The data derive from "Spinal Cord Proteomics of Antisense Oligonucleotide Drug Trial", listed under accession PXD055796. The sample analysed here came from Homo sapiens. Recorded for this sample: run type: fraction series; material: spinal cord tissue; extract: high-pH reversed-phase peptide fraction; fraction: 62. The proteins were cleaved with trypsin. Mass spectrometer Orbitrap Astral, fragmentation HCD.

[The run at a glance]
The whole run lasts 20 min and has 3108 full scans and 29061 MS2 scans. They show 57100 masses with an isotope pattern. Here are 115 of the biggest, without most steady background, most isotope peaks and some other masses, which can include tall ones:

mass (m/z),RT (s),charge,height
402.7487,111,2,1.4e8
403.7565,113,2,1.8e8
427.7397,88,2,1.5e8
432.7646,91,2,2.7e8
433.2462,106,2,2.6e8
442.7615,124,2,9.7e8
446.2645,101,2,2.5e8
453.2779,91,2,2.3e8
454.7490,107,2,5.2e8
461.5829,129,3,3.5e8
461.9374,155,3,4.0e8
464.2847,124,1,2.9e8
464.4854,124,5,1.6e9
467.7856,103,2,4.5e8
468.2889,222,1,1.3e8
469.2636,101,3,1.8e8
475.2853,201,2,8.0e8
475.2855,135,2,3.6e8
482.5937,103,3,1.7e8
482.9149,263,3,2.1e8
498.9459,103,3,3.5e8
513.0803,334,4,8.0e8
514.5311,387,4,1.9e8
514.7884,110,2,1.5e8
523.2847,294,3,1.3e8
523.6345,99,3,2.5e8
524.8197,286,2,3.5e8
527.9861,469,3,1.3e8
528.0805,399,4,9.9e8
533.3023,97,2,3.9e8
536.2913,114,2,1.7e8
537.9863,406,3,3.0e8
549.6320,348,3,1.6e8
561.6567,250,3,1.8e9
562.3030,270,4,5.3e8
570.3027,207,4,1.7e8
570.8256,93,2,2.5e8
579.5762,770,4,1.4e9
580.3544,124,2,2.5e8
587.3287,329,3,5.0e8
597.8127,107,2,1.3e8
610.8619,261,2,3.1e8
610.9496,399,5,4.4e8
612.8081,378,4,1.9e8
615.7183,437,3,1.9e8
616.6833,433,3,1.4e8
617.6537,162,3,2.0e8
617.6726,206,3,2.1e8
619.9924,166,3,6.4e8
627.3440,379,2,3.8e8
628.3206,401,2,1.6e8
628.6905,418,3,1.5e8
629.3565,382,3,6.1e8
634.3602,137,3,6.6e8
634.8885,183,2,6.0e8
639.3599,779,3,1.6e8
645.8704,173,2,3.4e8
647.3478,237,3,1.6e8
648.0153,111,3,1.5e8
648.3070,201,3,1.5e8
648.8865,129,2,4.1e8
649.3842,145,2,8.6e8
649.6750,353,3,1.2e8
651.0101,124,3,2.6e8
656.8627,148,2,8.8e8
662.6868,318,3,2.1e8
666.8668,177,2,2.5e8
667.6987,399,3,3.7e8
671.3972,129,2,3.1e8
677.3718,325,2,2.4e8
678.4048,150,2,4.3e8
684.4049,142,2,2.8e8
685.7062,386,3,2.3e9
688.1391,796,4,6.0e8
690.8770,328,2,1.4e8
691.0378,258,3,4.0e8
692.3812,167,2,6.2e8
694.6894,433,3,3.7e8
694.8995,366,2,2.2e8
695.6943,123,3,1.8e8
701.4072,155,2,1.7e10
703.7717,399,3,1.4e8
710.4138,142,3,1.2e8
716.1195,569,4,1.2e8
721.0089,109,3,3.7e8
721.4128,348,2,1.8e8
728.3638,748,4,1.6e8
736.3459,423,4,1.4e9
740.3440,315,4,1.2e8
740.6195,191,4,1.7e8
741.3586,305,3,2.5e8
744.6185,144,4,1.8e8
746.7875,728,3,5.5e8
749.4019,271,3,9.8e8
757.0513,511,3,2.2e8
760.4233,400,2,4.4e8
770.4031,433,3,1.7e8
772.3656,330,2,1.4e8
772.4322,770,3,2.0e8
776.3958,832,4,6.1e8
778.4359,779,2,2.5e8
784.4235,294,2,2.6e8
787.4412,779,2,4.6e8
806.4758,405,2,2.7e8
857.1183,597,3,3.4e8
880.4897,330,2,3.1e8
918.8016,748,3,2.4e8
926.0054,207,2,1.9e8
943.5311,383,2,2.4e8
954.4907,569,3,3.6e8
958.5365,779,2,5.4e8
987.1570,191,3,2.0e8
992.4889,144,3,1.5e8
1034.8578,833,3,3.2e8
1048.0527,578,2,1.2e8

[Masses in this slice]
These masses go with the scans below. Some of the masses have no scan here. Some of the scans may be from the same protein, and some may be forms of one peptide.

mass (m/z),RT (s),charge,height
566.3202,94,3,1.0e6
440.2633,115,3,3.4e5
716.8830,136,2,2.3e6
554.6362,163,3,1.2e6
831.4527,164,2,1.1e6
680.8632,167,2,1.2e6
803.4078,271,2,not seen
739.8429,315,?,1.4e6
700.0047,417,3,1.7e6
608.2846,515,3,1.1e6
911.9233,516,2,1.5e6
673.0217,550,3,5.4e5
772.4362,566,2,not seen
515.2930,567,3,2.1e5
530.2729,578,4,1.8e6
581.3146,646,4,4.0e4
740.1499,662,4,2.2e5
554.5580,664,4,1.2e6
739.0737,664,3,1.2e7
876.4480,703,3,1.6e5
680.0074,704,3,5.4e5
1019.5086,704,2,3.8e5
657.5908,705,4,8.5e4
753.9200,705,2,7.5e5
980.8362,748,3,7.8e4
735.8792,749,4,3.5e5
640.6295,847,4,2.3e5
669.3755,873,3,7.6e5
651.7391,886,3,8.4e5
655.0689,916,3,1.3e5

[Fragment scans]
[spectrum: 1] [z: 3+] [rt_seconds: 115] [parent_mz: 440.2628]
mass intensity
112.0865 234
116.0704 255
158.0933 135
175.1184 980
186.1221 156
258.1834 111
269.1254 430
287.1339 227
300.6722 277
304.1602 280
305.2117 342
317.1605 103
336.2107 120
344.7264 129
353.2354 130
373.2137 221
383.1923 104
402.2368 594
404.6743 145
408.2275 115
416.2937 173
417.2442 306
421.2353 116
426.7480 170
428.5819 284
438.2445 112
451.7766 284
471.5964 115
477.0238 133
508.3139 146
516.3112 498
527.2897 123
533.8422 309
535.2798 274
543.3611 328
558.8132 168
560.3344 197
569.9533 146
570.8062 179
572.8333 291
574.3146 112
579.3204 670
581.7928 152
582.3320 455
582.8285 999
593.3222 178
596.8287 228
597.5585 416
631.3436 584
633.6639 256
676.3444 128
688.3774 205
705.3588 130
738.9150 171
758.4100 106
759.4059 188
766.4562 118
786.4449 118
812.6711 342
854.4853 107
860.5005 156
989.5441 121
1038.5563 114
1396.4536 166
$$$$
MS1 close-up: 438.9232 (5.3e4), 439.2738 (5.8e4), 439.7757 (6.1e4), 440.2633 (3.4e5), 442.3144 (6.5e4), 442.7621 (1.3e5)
Best candidate: [TMTpro]-RVQDVIER
Match confidence: very high
Could also be: none close
Source protein: Disintegrin and metalloproteinase domain-containing protein 17 (ADAM17, P78536)
Annotation: 112.0865 is immonium R-17, 158.0933 is y1-17, 175.1184 is y1, 287.1339 is y2-17, 304.1602 is y2, 305.2117 is whole tag, 336.2107 is b3-17^2, 344.7264 is b3^2, 402.2368 is b4^2, 417.2442 is y3, 451.7766 is b5^2, 508.3139 is b6^2, 516.3112 is y4, 543.3611 is b2-17, 572.8333 is b7^2, 631.3436 is y5, 759.4059 is y6, 786.4449 is b4-17

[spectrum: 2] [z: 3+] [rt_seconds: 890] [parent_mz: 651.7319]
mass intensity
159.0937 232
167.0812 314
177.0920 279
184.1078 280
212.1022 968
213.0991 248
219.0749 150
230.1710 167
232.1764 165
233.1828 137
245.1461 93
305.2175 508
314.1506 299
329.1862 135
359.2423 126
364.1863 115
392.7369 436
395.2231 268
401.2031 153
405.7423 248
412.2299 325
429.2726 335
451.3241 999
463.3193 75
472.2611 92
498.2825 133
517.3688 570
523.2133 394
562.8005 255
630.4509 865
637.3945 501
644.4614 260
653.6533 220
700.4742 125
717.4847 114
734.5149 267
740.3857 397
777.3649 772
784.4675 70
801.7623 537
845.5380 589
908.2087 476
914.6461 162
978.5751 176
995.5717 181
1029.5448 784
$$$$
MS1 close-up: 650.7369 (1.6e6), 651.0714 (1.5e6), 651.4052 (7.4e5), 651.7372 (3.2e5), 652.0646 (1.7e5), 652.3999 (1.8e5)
Best candidate: [TMTpro]-LVLSQLPNFWK[TMTpro]
Match confidence: very high
Could also be: none close
Source protein: Exocyst complex component 2 (EXOC2, Q96KP1)
Annotation: 159.0937 is immonium W, 392.7369 is y3^2, 451.3241 is y1, 498.2825 is y5^2, 517.3688 is b2, 630.4509 is b3, 637.3945 is y2, 717.4847 is b4, 784.4675 is y3, 845.5380 is b5, 995.5717 is y5

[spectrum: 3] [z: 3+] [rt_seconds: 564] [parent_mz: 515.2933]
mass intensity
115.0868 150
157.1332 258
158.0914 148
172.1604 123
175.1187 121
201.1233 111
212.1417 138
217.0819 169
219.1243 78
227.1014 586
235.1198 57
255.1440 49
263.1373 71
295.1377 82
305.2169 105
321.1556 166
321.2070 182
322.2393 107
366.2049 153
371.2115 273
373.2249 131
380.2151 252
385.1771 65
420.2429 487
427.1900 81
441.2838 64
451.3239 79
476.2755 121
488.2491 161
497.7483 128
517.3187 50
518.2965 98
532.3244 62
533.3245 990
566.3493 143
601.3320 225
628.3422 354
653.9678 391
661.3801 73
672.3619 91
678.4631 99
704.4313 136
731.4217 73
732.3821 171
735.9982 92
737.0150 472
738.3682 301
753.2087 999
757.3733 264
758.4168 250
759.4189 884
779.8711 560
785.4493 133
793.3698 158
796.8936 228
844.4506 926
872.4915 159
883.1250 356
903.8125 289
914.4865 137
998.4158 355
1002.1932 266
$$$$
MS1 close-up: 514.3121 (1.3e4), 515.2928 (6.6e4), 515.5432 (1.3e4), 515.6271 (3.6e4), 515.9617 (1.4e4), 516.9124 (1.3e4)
Best candidate: [TMTpro]-DLPELALDTPR
Match confidence: very high
Could also be: none close
Source protein: Programmed cell death protein 4 (PDCD4, Q53EL6)
Annotation: 158.0914 is y1-17, 175.1187 is y1, 255.1440 is y2-17, 373.2249 is y3, 420.2429 is b1, 488.2491 is y4, 533.3245 is b2, 601.3320 is y5, 672.3619 is y6, 731.4217 is a4, 759.4189 is b4, 785.4493 is y7, 872.4915 is b5, 914.4865 is y8

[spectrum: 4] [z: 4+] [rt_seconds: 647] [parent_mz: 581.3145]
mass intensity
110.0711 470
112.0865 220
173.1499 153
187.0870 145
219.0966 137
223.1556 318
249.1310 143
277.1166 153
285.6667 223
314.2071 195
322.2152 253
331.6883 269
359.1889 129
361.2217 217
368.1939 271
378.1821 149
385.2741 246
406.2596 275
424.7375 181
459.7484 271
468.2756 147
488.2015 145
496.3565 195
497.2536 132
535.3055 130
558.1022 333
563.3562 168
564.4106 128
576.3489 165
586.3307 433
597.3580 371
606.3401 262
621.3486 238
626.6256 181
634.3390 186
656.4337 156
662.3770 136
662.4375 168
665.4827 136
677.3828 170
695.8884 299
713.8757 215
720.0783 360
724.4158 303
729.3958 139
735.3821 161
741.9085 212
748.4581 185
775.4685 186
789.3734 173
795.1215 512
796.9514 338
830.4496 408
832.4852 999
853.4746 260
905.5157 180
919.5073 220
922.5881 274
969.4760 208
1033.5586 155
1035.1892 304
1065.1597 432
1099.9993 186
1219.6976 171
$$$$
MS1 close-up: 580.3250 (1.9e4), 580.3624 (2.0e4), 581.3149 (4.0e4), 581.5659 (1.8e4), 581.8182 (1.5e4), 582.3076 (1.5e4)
Best candidate: [TMTpro]-TEAEIAHIALETLEGHQR
Match confidence: high
Could also be: none close
Source protein: Flotillin-1 (FLOT1, O75955)
Annotation: 110.0711 is immonium H, 112.0865 is immonium R-17, 249.1310 is y4^2, 406.2596 is b1, 497.2536 is y4, 535.3055 is b2, 606.3401 is b3, 677.3828 is b10^2, 735.3821 is b4, 741.9085 is b11^2, 830.4496 is b5-18, 919.5073 is b6, 969.4760 is y8

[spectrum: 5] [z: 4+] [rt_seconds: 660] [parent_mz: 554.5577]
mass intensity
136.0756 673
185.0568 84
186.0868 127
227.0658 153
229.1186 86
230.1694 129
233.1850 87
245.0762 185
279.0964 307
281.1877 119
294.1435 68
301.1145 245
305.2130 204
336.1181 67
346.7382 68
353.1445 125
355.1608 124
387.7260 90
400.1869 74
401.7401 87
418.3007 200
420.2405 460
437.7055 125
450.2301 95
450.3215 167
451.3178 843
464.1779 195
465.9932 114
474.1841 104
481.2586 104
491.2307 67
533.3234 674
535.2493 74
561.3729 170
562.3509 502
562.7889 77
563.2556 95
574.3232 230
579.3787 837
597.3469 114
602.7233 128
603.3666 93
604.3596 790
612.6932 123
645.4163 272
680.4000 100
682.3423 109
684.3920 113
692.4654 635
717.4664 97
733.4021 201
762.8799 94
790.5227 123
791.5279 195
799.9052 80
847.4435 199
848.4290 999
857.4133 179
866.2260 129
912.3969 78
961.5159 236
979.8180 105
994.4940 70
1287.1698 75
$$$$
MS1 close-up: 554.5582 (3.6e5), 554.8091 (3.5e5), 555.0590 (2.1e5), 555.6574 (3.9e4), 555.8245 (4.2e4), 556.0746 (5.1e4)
Best candidate: [TMTpro]-DLAEDLYDGQVLQK[TMTpro]
Match confidence: very high
Could also be: none close
Source protein: Alpha-parvin (PARVA, Q9NVD7)
Annotation: 136.0756 is immonium Y, 186.0868 is int. GQ, 227.0658 is int. ED-18, 229.1186 is int. DL, 245.0762 is int. ED, 279.0964 is int. YD, 301.1145 is int. DGQ, 305.2130 is whole tag, 336.1181 is int. YDG, 346.7382 is y3^2, 420.2405 is b1, 451.3178 is y1, 464.1779 is int. YDGQ, 533.3234 is b2, 562.3509 is y2-17, 579.3787 is y2, 604.3596 is b3, 684.3920 is y9^2, 692.4654 is y3, 733.4021 is b4, 791.5279 is y4, 848.4290 is b5, 961.5159 is b6

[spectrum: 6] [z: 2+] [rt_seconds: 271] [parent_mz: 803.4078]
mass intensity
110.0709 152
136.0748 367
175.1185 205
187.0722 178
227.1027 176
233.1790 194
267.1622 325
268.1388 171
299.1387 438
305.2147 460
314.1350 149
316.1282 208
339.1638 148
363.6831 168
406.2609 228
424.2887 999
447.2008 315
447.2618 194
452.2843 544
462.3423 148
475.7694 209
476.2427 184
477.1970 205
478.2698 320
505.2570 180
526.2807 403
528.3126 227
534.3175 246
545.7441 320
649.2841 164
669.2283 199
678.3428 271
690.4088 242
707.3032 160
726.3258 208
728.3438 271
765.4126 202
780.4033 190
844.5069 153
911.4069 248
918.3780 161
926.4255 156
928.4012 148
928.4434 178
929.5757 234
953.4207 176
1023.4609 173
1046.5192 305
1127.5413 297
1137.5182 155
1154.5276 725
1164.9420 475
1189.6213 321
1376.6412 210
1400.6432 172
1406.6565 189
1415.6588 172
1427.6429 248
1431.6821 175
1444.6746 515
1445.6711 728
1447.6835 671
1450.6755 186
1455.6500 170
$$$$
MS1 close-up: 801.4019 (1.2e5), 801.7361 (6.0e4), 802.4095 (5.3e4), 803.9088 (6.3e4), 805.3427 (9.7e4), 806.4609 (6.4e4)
Best candidate: [TMTpro]-FPESYTTEATR
Match confidence: very high
Could also be: none close
Source protein: Bleomycin hydrolase (BLMH, Q13867)
Annotation: 136.0748 is immonium Y, 175.1185 is y1, 305.2147 is whole tag, 314.1350 is int. PES, 424.2887 is a1, 452.2843 is b1, 476.2427 is y4, 477.1970 is int. PESY, 678.3428 is y6, 765.4126 is b4, 911.4069 is y8-17, 928.4434 is y8, 1137.5182 is y10-17, 1154.5276 is y10, 1431.6821 is b10

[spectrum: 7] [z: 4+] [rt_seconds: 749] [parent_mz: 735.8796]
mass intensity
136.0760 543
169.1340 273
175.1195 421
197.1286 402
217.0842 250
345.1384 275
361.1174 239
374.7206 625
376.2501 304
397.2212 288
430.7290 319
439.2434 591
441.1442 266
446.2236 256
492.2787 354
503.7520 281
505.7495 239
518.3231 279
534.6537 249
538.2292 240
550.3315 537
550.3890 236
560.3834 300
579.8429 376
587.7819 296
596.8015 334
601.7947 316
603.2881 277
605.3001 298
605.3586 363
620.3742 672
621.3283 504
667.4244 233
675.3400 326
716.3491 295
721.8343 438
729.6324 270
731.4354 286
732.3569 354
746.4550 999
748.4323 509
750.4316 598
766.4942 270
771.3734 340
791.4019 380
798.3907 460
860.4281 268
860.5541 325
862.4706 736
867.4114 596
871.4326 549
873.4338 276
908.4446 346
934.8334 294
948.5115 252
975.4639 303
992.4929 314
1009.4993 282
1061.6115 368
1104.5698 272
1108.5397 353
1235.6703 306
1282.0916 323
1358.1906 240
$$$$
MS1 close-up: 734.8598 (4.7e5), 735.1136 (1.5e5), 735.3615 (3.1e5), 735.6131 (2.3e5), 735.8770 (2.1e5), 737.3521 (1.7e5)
Best candidate: [TMTpro]-AAASMGDTLSEQQLGDSDIPVIVYR
Match confidence: high
Could also be: none close
Source protein: Arf-GAP with Rho-GAP domain, ANK repeat and PH domain-containing protein 1 (ARAP1, Q96P48)
Annotation: 136.0760 is immonium Y, 175.1195 is y1, 345.1384 is int. SEQ, 376.2501 is b1, 518.3231 is b3, 550.3315 is y4, 605.3586 is b4, 746.4550 is y6, 908.4446 is b7, 1009.4993 is b8, 1061.6115 is y9, 1104.5698 is b9-18

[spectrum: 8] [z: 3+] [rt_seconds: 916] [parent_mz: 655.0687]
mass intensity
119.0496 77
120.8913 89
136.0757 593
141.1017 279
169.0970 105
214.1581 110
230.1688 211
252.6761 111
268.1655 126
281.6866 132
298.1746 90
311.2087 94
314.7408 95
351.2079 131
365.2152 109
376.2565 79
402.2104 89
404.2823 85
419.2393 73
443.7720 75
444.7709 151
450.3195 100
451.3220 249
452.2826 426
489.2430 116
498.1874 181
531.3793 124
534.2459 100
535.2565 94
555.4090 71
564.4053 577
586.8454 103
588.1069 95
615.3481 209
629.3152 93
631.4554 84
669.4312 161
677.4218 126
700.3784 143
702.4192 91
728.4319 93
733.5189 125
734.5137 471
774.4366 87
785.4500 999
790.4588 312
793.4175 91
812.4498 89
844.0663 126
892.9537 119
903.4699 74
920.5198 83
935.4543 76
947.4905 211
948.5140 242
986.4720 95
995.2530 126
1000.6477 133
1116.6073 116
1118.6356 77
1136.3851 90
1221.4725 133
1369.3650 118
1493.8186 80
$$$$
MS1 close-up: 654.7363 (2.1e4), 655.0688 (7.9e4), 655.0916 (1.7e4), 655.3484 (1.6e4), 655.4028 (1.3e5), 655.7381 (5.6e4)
Best candidate: [TMTpro]-FYLGYPALGLLK[TMTpro]
Match confidence: very high
Could also be: none close
Source protein: TM2 domain-containing protein 1 (TM2D1, Q9BX74)
Annotation: 136.0757 is immonium Y, 451.3220 is y1, 452.2826 is b1, 564.4053 is y2, 615.3481 is b2, 728.4319 is b3, 734.5137 is y4, 785.4500 is b4, 920.5198 is a5, 948.5140 is b5, 1116.6073 is b7

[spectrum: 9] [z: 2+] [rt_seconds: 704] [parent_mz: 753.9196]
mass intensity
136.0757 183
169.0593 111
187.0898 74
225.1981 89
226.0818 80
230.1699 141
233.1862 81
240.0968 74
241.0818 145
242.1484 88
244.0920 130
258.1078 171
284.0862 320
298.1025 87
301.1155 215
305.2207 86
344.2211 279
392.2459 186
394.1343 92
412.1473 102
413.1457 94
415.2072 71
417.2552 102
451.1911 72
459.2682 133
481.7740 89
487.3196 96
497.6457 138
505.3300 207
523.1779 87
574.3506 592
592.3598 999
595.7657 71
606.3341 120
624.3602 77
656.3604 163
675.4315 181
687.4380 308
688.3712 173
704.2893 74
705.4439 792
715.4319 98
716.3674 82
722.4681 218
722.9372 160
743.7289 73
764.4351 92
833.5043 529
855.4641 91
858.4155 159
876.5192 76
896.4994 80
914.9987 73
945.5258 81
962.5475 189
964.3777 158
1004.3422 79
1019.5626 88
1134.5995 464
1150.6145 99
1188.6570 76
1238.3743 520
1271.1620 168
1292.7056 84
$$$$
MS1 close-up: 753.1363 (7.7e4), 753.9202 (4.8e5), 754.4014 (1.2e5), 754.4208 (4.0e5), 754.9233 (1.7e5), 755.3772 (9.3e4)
Best candidate: [TMTpro]-SLSLQEGDQLL
Match confidence: very high
Could also be: none close
Source protein: Periaxin (PRX, Q9BXM0)
Annotation: 240.0968 is int. QE-18, 242.1484 is int. LQ, 244.0920 is int. DQ, 258.1078 is int. QE, 301.1155 is int. GDQ, 392.2459 is b1, 487.3196 is b2-18, 505.3300 is b2, 574.3506 is b3-18, 592.3598 is b3, 687.4380 is b4-18, 705.4439 is b4, 833.5043 is b5, 945.5258 is b6-17, 962.5475 is b6, 1019.5626 is b7, 1134.5995 is b8

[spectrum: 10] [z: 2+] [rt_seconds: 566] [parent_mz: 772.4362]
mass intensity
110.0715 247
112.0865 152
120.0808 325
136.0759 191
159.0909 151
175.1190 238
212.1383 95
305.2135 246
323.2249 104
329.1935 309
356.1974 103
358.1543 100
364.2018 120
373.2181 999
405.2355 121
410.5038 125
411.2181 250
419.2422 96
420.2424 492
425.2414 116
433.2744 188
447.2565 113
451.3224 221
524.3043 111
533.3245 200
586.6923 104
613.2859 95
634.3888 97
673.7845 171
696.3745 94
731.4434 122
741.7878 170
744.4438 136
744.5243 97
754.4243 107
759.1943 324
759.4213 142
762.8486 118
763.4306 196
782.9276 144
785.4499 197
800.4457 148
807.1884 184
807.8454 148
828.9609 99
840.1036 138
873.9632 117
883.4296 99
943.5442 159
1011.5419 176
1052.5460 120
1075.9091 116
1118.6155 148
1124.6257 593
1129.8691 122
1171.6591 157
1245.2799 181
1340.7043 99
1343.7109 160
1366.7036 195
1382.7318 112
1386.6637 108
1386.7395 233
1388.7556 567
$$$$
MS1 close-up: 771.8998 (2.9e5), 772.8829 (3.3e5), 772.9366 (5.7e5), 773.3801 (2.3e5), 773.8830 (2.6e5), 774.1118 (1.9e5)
The same neutral mass as scan 3, at another charge and at about the same time. Recurring here: scan 3's b1, b2, b4, y1, y3 and y7.
Best candidate: [TMTpro]-DLPELALDTPR
Match confidence: very high
Could also be: none close
Source protein: Programmed cell death protein 4 (PDCD4, Q53EL6)
Annotation: 112.0865 is immonium R-17, 175.1190 is y1, 305.2135 is whole tag, 356.1974 is y3-17, 373.2181 is y3, 420.2424 is b1, 524.3043 is int. PELAL, 533.3245 is b2, 759.4213 is b4, 763.4306 is parent-18^2, 785.4499 is y7, 943.5442 is b6, 1011.5419 is y9, 1124.6257 is y10, 1171.6591 is b8

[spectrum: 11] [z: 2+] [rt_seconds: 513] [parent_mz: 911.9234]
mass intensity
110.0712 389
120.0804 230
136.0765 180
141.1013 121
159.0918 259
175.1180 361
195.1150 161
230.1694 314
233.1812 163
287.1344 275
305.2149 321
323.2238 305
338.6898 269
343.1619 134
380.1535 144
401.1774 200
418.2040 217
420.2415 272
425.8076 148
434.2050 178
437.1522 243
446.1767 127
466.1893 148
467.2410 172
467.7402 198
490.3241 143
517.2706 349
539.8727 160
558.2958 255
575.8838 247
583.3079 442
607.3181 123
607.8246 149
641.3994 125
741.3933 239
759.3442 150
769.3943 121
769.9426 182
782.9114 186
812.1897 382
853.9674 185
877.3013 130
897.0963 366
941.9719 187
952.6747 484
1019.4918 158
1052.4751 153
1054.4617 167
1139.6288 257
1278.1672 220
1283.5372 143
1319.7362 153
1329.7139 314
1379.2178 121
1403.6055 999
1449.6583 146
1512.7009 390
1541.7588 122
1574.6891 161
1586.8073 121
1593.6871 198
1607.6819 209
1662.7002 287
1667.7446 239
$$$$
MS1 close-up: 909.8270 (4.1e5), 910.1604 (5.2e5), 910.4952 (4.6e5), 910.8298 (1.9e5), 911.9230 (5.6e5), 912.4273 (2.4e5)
Best candidate: [TMTpro]-DYWTC[Carbamidomethyl]FEVNER
Match confidence: very high
Could also be: none close
Source protein: Arf-GAP with Rho-GAP domain, ANK repeat and PH domain-containing protein 1 (ARAP1, Q96P48)
Annotation: 120.0804 is immonium F, 136.0765 is immonium Y, 159.0918 is immonium W, 175.1180 is y1, 287.1344 is y2-17, 305.2149 is whole tag, 343.1619 is int. EVN, 401.1774 is y3-17, 418.2040 is y3, 420.2415 is b1, 437.1522 is int. C[Carbamidomethyl]FE, 517.2706 is y4, 583.3079 is b2, 741.3933 is a3, 769.3943 is b3, 1054.4617 is y8, 1403.6055 is y10

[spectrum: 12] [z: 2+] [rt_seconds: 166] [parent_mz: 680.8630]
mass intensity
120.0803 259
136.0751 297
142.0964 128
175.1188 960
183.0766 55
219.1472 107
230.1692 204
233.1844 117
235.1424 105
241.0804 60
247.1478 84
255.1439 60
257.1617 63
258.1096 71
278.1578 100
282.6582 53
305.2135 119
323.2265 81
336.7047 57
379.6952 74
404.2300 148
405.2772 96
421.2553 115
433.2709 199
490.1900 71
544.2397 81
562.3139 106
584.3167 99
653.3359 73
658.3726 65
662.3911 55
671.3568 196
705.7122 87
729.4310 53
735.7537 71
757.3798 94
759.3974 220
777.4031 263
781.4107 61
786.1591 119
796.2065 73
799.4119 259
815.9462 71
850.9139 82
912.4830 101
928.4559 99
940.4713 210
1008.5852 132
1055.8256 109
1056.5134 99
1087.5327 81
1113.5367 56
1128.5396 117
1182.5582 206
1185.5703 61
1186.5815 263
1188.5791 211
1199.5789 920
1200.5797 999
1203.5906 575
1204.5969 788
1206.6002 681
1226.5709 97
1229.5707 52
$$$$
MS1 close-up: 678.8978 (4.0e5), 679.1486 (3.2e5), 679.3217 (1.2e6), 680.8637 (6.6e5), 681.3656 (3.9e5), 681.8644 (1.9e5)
Best candidate: [TMTpro]-QEQSYFVR
Match confidence: very high
Could also be: none close
Source protein: Perilipin-3 (PLIN3, O60664)
Annotation: 120.0803 is immonium F, 136.0751 is immonium Y, 175.1188 is y1, 257.1617 is y2-17, 305.2135 is whole tag, 404.2300 is y3-17, 405.2772 is a1, 421.2553 is y3, 433.2709 is b1, 562.3139 is b2, 584.3167 is y4, 653.3359 is y5-18, 662.3911 is a3, 671.3568 is y5, 759.3974 is b4-18, 777.4031 is b4, 781.4107 is y6-18, 799.4119 is y6, 928.4559 is y7, 940.4713 is b5, 1087.5327 is b6

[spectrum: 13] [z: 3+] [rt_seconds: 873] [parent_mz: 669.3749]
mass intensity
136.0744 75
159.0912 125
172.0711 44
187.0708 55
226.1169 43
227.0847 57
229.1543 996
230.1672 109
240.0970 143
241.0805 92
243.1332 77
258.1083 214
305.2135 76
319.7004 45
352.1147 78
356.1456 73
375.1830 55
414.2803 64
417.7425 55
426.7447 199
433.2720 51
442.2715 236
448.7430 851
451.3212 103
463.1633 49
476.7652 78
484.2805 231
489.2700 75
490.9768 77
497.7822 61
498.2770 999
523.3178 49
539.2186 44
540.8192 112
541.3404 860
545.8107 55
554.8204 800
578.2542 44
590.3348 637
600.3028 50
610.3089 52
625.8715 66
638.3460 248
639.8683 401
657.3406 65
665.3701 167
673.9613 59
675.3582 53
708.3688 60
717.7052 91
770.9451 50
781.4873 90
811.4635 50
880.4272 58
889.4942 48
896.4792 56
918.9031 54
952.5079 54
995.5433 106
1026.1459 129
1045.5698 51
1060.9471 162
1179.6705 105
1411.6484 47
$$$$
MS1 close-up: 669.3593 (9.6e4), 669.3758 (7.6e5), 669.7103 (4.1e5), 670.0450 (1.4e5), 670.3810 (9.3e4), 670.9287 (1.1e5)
Best candidate: [TMTpro]-HVPEEVLAVLEQEPI
Match confidence: very high
Could also be: none close
Source protein: Bleomycin hydrolase (BLMH, Q13867)
Annotation: 229.1543 is y2, 240.0970 is int. EQ-18, 243.1332 is int. LE, 258.1083 is int. EQ, 305.2135 is whole tag, 319.7004 is b3^2, 356.1456 is int. PEE, 414.2803 is a1, 442.2715 is b1, 448.7430 is b5^2, 489.2700 is b6-18^2, 498.2770 is b6^2, 541.3404 is b2, 545.8107 is b7-18^2, 554.8204 is b7^2, 590.3348 is b8^2, 639.8683 is b9^2, 889.4942 is b13^2, 896.4792 is b5, 995.5433 is b6, 1179.6705 is b8

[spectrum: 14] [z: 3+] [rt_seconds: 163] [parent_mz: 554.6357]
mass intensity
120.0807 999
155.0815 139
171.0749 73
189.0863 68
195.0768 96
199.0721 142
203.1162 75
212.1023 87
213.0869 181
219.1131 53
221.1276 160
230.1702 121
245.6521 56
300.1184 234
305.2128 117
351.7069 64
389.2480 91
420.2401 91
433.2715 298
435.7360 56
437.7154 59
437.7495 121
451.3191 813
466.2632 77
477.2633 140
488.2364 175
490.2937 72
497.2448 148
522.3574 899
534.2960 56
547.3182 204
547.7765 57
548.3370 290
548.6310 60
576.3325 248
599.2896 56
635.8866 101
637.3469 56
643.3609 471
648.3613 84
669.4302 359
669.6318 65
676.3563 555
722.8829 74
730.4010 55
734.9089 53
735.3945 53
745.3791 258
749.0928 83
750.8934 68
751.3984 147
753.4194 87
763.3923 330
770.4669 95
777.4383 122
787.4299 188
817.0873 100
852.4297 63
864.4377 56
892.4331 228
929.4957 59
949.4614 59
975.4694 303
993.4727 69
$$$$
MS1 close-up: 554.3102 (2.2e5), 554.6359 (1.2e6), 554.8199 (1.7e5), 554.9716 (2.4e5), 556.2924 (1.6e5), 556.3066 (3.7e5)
Best candidate: [TMTpro]-QGGESETFAK[TMTpro]
Match confidence: very high
Could also be: none close
Source protein: Mothers against decapentaplegic homolog 4 (SMAD4, Q13485)
Annotation: 120.0807 is immonium F, 219.1131 is int. FA, 305.2128 is whole tag, 433.2715 is b1, 451.3191 is y1, 490.2937 is b2, 522.3574 is y2, 547.3182 is b3, 548.6310 is parent-18^3, 648.3613 is a4, 669.4302 is y3, 676.3563 is b4, 735.3945 is a5, 745.3791 is b5-18, 763.3923 is b5, 770.4669 is y4, 864.4377 is a6, 892.4331 is b6, 975.4694 is b7-18, 993.4727 is b7

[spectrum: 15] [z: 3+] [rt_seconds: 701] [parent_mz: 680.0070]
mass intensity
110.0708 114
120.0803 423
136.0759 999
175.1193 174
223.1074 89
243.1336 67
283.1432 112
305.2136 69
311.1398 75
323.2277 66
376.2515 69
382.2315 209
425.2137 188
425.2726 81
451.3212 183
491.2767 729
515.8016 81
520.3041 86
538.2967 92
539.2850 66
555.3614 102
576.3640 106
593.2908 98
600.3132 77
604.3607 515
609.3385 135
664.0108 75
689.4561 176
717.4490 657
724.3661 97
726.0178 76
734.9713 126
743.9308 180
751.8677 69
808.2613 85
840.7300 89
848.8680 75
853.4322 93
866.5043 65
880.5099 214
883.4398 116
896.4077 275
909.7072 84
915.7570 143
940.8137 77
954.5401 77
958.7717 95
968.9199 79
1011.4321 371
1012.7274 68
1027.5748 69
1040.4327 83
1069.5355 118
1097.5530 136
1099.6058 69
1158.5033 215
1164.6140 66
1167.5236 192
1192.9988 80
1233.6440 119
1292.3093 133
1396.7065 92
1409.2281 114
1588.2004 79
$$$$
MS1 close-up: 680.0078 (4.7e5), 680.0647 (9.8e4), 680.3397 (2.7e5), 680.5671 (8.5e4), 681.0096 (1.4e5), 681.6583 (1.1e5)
Best candidate: [TMTpro]-ADILYFDGDDAISYR
Match confidence: very high
Could also be: none close
Source protein: Contactin-associated protein 1 (CNTNAP1, P78357)
Annotation: 120.0803 is immonium F, 136.0759 is immonium Y, 175.1193 is y1, 283.1432 is int. YF-28, 305.2136 is whole tag, 311.1398 is int. YF, 376.2515 is b1, 425.2137 is y3, 491.2767 is b2, 538.2967 is y4, 576.3640 is a3, 604.3607 is b3, 609.3385 is y5, 717.4490 is b4, 724.3661 is y6, 880.5099 is b5, 896.4077 is y8, 1011.4321 is y9, 1027.5748 is b6, 1158.5033 is y10

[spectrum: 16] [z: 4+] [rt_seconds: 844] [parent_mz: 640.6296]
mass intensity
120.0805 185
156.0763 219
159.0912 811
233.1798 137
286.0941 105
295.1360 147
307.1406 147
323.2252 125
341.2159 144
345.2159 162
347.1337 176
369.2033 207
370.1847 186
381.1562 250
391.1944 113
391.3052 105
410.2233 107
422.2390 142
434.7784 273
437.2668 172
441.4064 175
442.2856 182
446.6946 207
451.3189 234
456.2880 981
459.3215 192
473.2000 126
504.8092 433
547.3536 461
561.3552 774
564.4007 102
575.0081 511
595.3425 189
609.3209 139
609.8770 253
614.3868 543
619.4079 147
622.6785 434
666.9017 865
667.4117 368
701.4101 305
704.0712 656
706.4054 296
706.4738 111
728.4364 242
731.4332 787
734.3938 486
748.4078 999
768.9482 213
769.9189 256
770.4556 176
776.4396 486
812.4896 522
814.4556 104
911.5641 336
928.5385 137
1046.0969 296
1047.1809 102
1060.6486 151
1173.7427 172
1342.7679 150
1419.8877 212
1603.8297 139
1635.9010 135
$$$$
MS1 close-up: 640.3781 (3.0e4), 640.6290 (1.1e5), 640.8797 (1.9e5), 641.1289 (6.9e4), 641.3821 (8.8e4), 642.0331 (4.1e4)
Best candidate: [TMTpro]-LLSHGVPLPNWLINSYK[TMTpro]
Match confidence: very high
Could also be: none close
Source protein: Nuclear pore complex protein Nup160 (NUP160, Q12769)
Annotation: 159.0912 is immonium W, 341.2159 is int. LIN, 422.2390 is int. PLPN, 451.3189 is y1, 456.2880 is b6^2, 504.8092 is b7^2, 561.3552 is b8^2, 609.8770 is b9^2, 614.3868 is y2, 666.9017 is b10^2, 701.4101 is y3, 776.4396 is y10^2, 812.4896 is b5, 911.5641 is b6, 928.5385 is y5, 1046.0969 is b16-18^2

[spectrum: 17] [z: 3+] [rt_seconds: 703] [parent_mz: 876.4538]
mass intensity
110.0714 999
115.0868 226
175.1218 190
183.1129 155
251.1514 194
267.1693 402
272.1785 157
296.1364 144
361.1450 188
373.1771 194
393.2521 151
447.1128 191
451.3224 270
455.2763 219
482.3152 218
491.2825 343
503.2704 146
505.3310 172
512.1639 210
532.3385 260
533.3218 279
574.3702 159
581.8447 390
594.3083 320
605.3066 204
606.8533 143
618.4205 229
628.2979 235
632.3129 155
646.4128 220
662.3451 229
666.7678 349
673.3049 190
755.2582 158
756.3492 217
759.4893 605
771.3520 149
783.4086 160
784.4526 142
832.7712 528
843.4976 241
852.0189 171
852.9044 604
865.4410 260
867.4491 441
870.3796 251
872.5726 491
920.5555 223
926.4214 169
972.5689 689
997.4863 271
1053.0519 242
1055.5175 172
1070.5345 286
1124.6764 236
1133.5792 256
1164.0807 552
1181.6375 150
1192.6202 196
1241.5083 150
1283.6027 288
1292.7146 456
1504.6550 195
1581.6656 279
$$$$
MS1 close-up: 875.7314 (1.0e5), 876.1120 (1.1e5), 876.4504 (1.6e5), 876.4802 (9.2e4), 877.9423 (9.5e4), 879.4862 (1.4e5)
Best candidate: [TMTpro]-EVLLLHNNDQDNALEDLMAR
Match confidence: high
Could also be: none close
Source protein: Ubiquitin-associated protein 1 (UBAP1, Q9NZ09)
Annotation: 110.0714 is immonium H, 175.1218 is y1, 505.3310 is b6^2, 533.3218 is b2, 605.3066 is y5, 618.4205 is a3, 646.4128 is b3, 759.4893 is b4, 872.5726 is b5, 926.4214 is y16-17^2, 1504.6550 is y13

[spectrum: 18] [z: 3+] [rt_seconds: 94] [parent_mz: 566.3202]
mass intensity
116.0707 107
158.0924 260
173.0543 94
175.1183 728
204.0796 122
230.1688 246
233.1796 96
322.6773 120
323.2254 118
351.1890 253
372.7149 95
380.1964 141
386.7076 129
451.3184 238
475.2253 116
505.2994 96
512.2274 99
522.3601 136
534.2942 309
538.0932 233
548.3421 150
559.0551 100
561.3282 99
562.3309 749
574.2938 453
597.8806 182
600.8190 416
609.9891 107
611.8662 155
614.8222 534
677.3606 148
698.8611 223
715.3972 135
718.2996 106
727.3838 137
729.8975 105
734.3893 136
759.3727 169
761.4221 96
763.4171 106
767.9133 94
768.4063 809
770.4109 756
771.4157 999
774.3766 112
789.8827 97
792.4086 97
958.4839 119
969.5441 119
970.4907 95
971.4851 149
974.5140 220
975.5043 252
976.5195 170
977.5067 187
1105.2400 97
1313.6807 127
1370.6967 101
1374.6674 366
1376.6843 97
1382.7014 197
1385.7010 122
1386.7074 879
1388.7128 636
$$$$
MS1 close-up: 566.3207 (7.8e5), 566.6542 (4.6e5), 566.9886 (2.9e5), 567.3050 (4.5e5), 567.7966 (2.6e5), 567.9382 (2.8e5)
Best candidate: [TMTpro]-GK[TMTpro]EAEVQGDR
Match confidence: low
Could also be: none close
Source protein: Periaxin (PRX, Q9BXM0), if the peptide is right
Annotation: 158.0924 is y1-17, 175.1183 is y1, 475.2253 is y4, 562.3309 is b5^2, 574.2938 is y5, 611.8662 is b6^2, 774.3766 is y7

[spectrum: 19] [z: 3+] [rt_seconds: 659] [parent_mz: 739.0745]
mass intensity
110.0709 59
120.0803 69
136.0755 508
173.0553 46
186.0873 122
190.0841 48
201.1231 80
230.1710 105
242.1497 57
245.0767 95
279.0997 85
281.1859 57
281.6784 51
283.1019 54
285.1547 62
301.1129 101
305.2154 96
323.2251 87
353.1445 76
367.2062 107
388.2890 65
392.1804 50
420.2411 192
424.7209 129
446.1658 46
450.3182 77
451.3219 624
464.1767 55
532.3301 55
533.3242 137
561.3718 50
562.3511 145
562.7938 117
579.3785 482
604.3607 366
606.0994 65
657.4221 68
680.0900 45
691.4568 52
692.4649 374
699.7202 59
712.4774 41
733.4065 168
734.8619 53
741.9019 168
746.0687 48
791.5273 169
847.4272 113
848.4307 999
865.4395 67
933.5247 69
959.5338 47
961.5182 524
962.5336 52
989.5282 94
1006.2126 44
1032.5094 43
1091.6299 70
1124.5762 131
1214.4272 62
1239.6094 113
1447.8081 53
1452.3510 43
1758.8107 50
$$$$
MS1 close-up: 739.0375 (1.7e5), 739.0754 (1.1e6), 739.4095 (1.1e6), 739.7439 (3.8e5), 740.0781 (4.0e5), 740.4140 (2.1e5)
Same neutral mass as scan 5, at another charge and at about the same time. Shared peaks include that scan's b3, b4, b5, b6, y1, y2, y3 and y4.
Best candidate: [TMTpro]-DLAEDLYDGQVLQK[TMTpro]
Match confidence: very high
Could also be: none close
Source protein: Alpha-parvin (PARVA, Q9NVD7)
Annotation: 136.0755 is immonium Y, 173.0553 is int. DG, 186.0873 is int. GQ, 242.1497 is int. LQ, 245.0767 is int. ED, 279.0997 is int. YD, 281.6784 is y2-17^2, 285.1547 is int. GQV, 301.1129 is int. DGQ, 305.2154 is whole tag, 392.1804 is int. DLY, 420.2411 is b1, 451.3219 is y1, 464.1767 is int. YDGQ, 533.3242 is b2, 562.3511 is y2-17, 579.3785 is y2, 604.3607 is b3, 692.4649 is y3, 733.4065 is b4, 741.9019 is y10^2, 791.5273 is y4, 848.4307 is b5, 933.5247 is a6, 961.5182 is b6, 1091.6299 is y7, 1124.5762 is b7, 1239.6094 is b8

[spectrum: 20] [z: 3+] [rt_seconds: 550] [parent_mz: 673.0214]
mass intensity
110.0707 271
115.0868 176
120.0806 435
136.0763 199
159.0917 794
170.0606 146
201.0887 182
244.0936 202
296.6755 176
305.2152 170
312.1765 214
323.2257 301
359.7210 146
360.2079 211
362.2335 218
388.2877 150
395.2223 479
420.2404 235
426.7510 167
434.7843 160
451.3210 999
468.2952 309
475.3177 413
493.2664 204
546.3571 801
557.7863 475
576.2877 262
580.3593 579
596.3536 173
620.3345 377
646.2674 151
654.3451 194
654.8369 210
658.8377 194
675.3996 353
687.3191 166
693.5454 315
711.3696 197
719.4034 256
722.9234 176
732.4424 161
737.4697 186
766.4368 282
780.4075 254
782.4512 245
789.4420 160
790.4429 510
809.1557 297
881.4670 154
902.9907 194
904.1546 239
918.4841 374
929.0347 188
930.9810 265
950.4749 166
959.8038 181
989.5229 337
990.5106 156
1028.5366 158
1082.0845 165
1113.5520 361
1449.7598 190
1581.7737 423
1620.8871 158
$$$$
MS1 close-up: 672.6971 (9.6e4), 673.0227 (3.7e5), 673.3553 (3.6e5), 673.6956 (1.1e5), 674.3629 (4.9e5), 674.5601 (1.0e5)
Best candidate: [TMTpro]-GIAENEAFDWEK[TMTpro]
Match confidence: very high
Could also be: none close
Source protein: Tau-tubulin kinase 1 (TTBK1, Q5TCY1)
Annotation: 120.0806 is immonium F, 159.0917 is immonium W, 305.2152 is whole tag, 362.2335 is b1, 451.3210 is y1, 475.3177 is b2, 546.3571 is b3, 580.3593 is y2, 675.3996 is b4, 766.4368 is y3, 789.4420 is b5, 881.4670 is y4, 918.4841 is b6, 989.5229 is b7, 1028.5366 is y5

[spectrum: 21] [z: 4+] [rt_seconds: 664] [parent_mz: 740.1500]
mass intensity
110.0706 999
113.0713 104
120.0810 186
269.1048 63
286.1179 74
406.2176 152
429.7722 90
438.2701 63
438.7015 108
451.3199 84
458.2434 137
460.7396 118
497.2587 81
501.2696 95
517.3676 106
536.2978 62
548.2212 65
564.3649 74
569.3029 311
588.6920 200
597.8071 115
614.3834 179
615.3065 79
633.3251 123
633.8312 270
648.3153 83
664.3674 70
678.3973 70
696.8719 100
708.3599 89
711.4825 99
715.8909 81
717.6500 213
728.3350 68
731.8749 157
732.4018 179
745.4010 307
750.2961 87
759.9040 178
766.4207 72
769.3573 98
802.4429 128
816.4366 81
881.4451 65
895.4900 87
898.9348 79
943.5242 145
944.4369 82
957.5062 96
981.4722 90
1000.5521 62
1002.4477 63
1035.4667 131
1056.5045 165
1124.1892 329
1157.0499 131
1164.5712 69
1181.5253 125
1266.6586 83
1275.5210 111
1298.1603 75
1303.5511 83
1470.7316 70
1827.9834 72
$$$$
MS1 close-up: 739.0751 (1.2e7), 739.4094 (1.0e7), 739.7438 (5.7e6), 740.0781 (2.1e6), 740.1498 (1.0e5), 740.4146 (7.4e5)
Best candidate: [TMTpro]-LVHWC[Carbamidomethyl]HGAPGVIHMLMQAYK[TMTpro] selected as M+1
Match confidence: high
Could also be: none close
Source protein: LanC-like protein 2 (LANCL2, Q9NS86)
Annotation: 110.0706 is immonium H, 451.3199 is y1, 517.3676 is b2, 569.3029 is b6^2, 597.8071 is b7^2, 614.3834 is y2, 633.3251 is b8^2, 633.8312 is b8^2+i, 759.9040 is b11^2, 816.4366 is b12^2, 1000.5521 is b5

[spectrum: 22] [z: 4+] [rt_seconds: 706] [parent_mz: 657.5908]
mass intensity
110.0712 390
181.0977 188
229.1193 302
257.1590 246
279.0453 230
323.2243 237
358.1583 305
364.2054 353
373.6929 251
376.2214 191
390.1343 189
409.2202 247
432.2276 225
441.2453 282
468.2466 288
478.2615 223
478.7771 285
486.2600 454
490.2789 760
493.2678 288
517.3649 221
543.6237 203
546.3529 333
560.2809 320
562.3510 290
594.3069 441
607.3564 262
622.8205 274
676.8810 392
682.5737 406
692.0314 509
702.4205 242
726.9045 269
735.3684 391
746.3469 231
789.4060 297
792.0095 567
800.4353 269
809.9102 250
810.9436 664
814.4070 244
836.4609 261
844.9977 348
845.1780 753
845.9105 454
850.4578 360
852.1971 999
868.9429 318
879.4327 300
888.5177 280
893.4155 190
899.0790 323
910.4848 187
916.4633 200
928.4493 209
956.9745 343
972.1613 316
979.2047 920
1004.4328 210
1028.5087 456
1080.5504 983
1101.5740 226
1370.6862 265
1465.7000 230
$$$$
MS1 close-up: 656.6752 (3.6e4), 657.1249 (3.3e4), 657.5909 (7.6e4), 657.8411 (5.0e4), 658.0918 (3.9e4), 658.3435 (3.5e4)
Best candidate: [TMTpro]-EVLLLHNNDQDNALEDLMAR
Match confidence: low
Could also be: none close
Source protein: Ubiquitin-associated protein 1 (UBAP1, Q9NZ09), if the peptide is right
Annotation: 110.0712 is immonium H, 490.2789 is y4, 562.3510 is b7^2, 676.8810 is b9^2, 789.4060 is b11-18^2

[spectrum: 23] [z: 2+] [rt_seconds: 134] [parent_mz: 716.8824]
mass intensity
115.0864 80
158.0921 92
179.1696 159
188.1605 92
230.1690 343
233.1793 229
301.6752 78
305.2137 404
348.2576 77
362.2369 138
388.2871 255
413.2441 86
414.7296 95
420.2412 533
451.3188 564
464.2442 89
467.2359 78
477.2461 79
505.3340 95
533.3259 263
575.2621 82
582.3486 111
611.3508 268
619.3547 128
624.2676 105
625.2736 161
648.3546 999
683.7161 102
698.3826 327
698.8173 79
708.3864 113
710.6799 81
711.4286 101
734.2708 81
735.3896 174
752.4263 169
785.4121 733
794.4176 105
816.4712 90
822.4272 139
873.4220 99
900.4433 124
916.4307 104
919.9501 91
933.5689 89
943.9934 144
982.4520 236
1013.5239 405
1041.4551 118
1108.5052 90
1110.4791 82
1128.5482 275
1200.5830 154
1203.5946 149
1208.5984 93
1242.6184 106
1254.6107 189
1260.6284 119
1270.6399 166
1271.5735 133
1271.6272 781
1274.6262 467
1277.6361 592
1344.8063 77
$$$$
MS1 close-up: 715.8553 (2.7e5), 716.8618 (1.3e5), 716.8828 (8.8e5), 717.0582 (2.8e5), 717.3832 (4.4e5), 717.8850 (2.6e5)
Best candidate: [TMTpro]-DLDSSC[Carbamidomethyl]K[TMTpro]
Match confidence: very high
Could also be: none close
Source protein: Stress-induced-phosphoprotein 1 (STIP1, P31948)
Annotation: 305.2137 is whole tag, 420.2412 is b1, 451.3188 is y1, 505.3340 is a2, 533.3259 is b2, 611.3508 is y2, 648.3546 is b3, 698.3826 is y3, 735.3896 is b4, 785.4121 is y4, 794.4176 is a5, 822.4272 is b5, 900.4433 is y5, 982.4520 is b6, 1013.5239 is y6

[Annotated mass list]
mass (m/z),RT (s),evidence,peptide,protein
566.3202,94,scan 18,[TMTpro]-GK[TMTpro]EAEVQGDR (uncertain),"PRX, if the peptide is right"
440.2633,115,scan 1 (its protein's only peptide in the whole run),[TMTpro]-RVQDVIER,ADAM17 (rests on one peptide)
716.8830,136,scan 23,[TMTpro]-DLDSSC[Carbamidomethyl]K[TMTpro],STIP1
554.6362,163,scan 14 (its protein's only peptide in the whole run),[TMTpro]-QGGESETFAK[TMTpro],SMAD4 (rests on one peptide)
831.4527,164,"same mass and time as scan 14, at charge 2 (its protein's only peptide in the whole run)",[TMTpro]-QGGESETFAK[TMTpro],SMAD4 (rests on one peptide)
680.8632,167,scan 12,[TMTpro]-QEQSYFVR,PLIN3
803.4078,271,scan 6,[TMTpro]-FPESYTTEATR,BLMH
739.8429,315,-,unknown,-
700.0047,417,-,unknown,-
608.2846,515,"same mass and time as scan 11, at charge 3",[TMTpro]-DYWTC[Carbamidomethyl]FEVNER,ARAP1
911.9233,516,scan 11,[TMTpro]-DYWTC[Carbamidomethyl]FEVNER,ARAP1
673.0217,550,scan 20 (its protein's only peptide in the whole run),[TMTpro]-GIAENEAFDWEK[TMTpro],TTBK1 (rests on one peptide)
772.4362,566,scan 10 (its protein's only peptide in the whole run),[TMTpro]-DLPELALDTPR,PDCD4 (rests on one peptide)
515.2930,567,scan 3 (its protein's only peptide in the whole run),[TMTpro]-DLPELALDTPR,PDCD4 (rests on one peptide)
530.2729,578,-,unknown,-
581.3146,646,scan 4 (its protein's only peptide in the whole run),[TMTpro]-TEAEIAHIALETLEGHQR,FLOT1 (rests on one peptide)
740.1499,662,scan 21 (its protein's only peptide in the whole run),[TMTpro]-LVHWC[Carbamidomethyl]HGAPGVIHMLMQAYK[TMTpro] selected as M+1,LANCL2 (rests on one peptide)
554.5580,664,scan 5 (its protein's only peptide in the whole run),[TMTpro]-DLAEDLYDGQVLQK[TMTpro],PARVA (rests on one peptide)
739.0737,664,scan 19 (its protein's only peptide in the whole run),[TMTpro]-DLAEDLYDGQVLQK[TMTpro],PARVA (rests on one peptide)
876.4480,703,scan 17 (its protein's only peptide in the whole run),[TMTpro]-EVLLLHNNDQDNALEDLMAR,UBAP1 (rests on one peptide)
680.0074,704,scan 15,[TMTpro]-ADILYFDGDDAISYR,CNTNAP1
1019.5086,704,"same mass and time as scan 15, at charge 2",[TMTpro]-ADILYFDGDDAISYR,CNTNAP1
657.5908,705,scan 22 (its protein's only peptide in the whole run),[TMTpro]-EVLLLHNNDQDNALEDLMAR (uncertain),"UBAP1, if the peptide is right (rests on one peptide)"
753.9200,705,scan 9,[TMTpro]-SLSLQEGDQLL,PRX
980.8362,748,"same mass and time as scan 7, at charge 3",[TMTpro]-AAASMGDTLSEQQLGDSDIPVIVYR,ARAP1
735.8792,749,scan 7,[TMTpro]-AAASMGDTLSEQQLGDSDIPVIVYR,ARAP1
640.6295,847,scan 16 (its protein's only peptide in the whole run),[TMTpro]-LLSHGVPLPNWLINSYK[TMTpro],NUP160 (rests on one peptide)
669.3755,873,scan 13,[TMTpro]-HVPEEVLAVLEQEPI,BLMH
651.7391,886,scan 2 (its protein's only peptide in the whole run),[TMTpro]-LVLSQLPNFWK[TMTpro],EXOC2 (rests on one peptide)
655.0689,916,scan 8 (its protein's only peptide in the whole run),[TMTpro]-FYLGYPALGLLK[TMTpro],TM2D1 (rests on one peptide)

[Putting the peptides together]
- Scans 6 and 13: 2 peptides of Bleomycin hydrolase (BLMH, Q13867). These scans cover residues 165-175 and 428-442 of its 455 residues.
- Scans 7 and 11: 2 peptides of Arf-GAP with Rho-GAP domain, ANK repeat and PH domain-containing protein 1 (ARAP1, Q96P48). These scans cover residues 952-976 and 1218-1228 of its 1450 residues.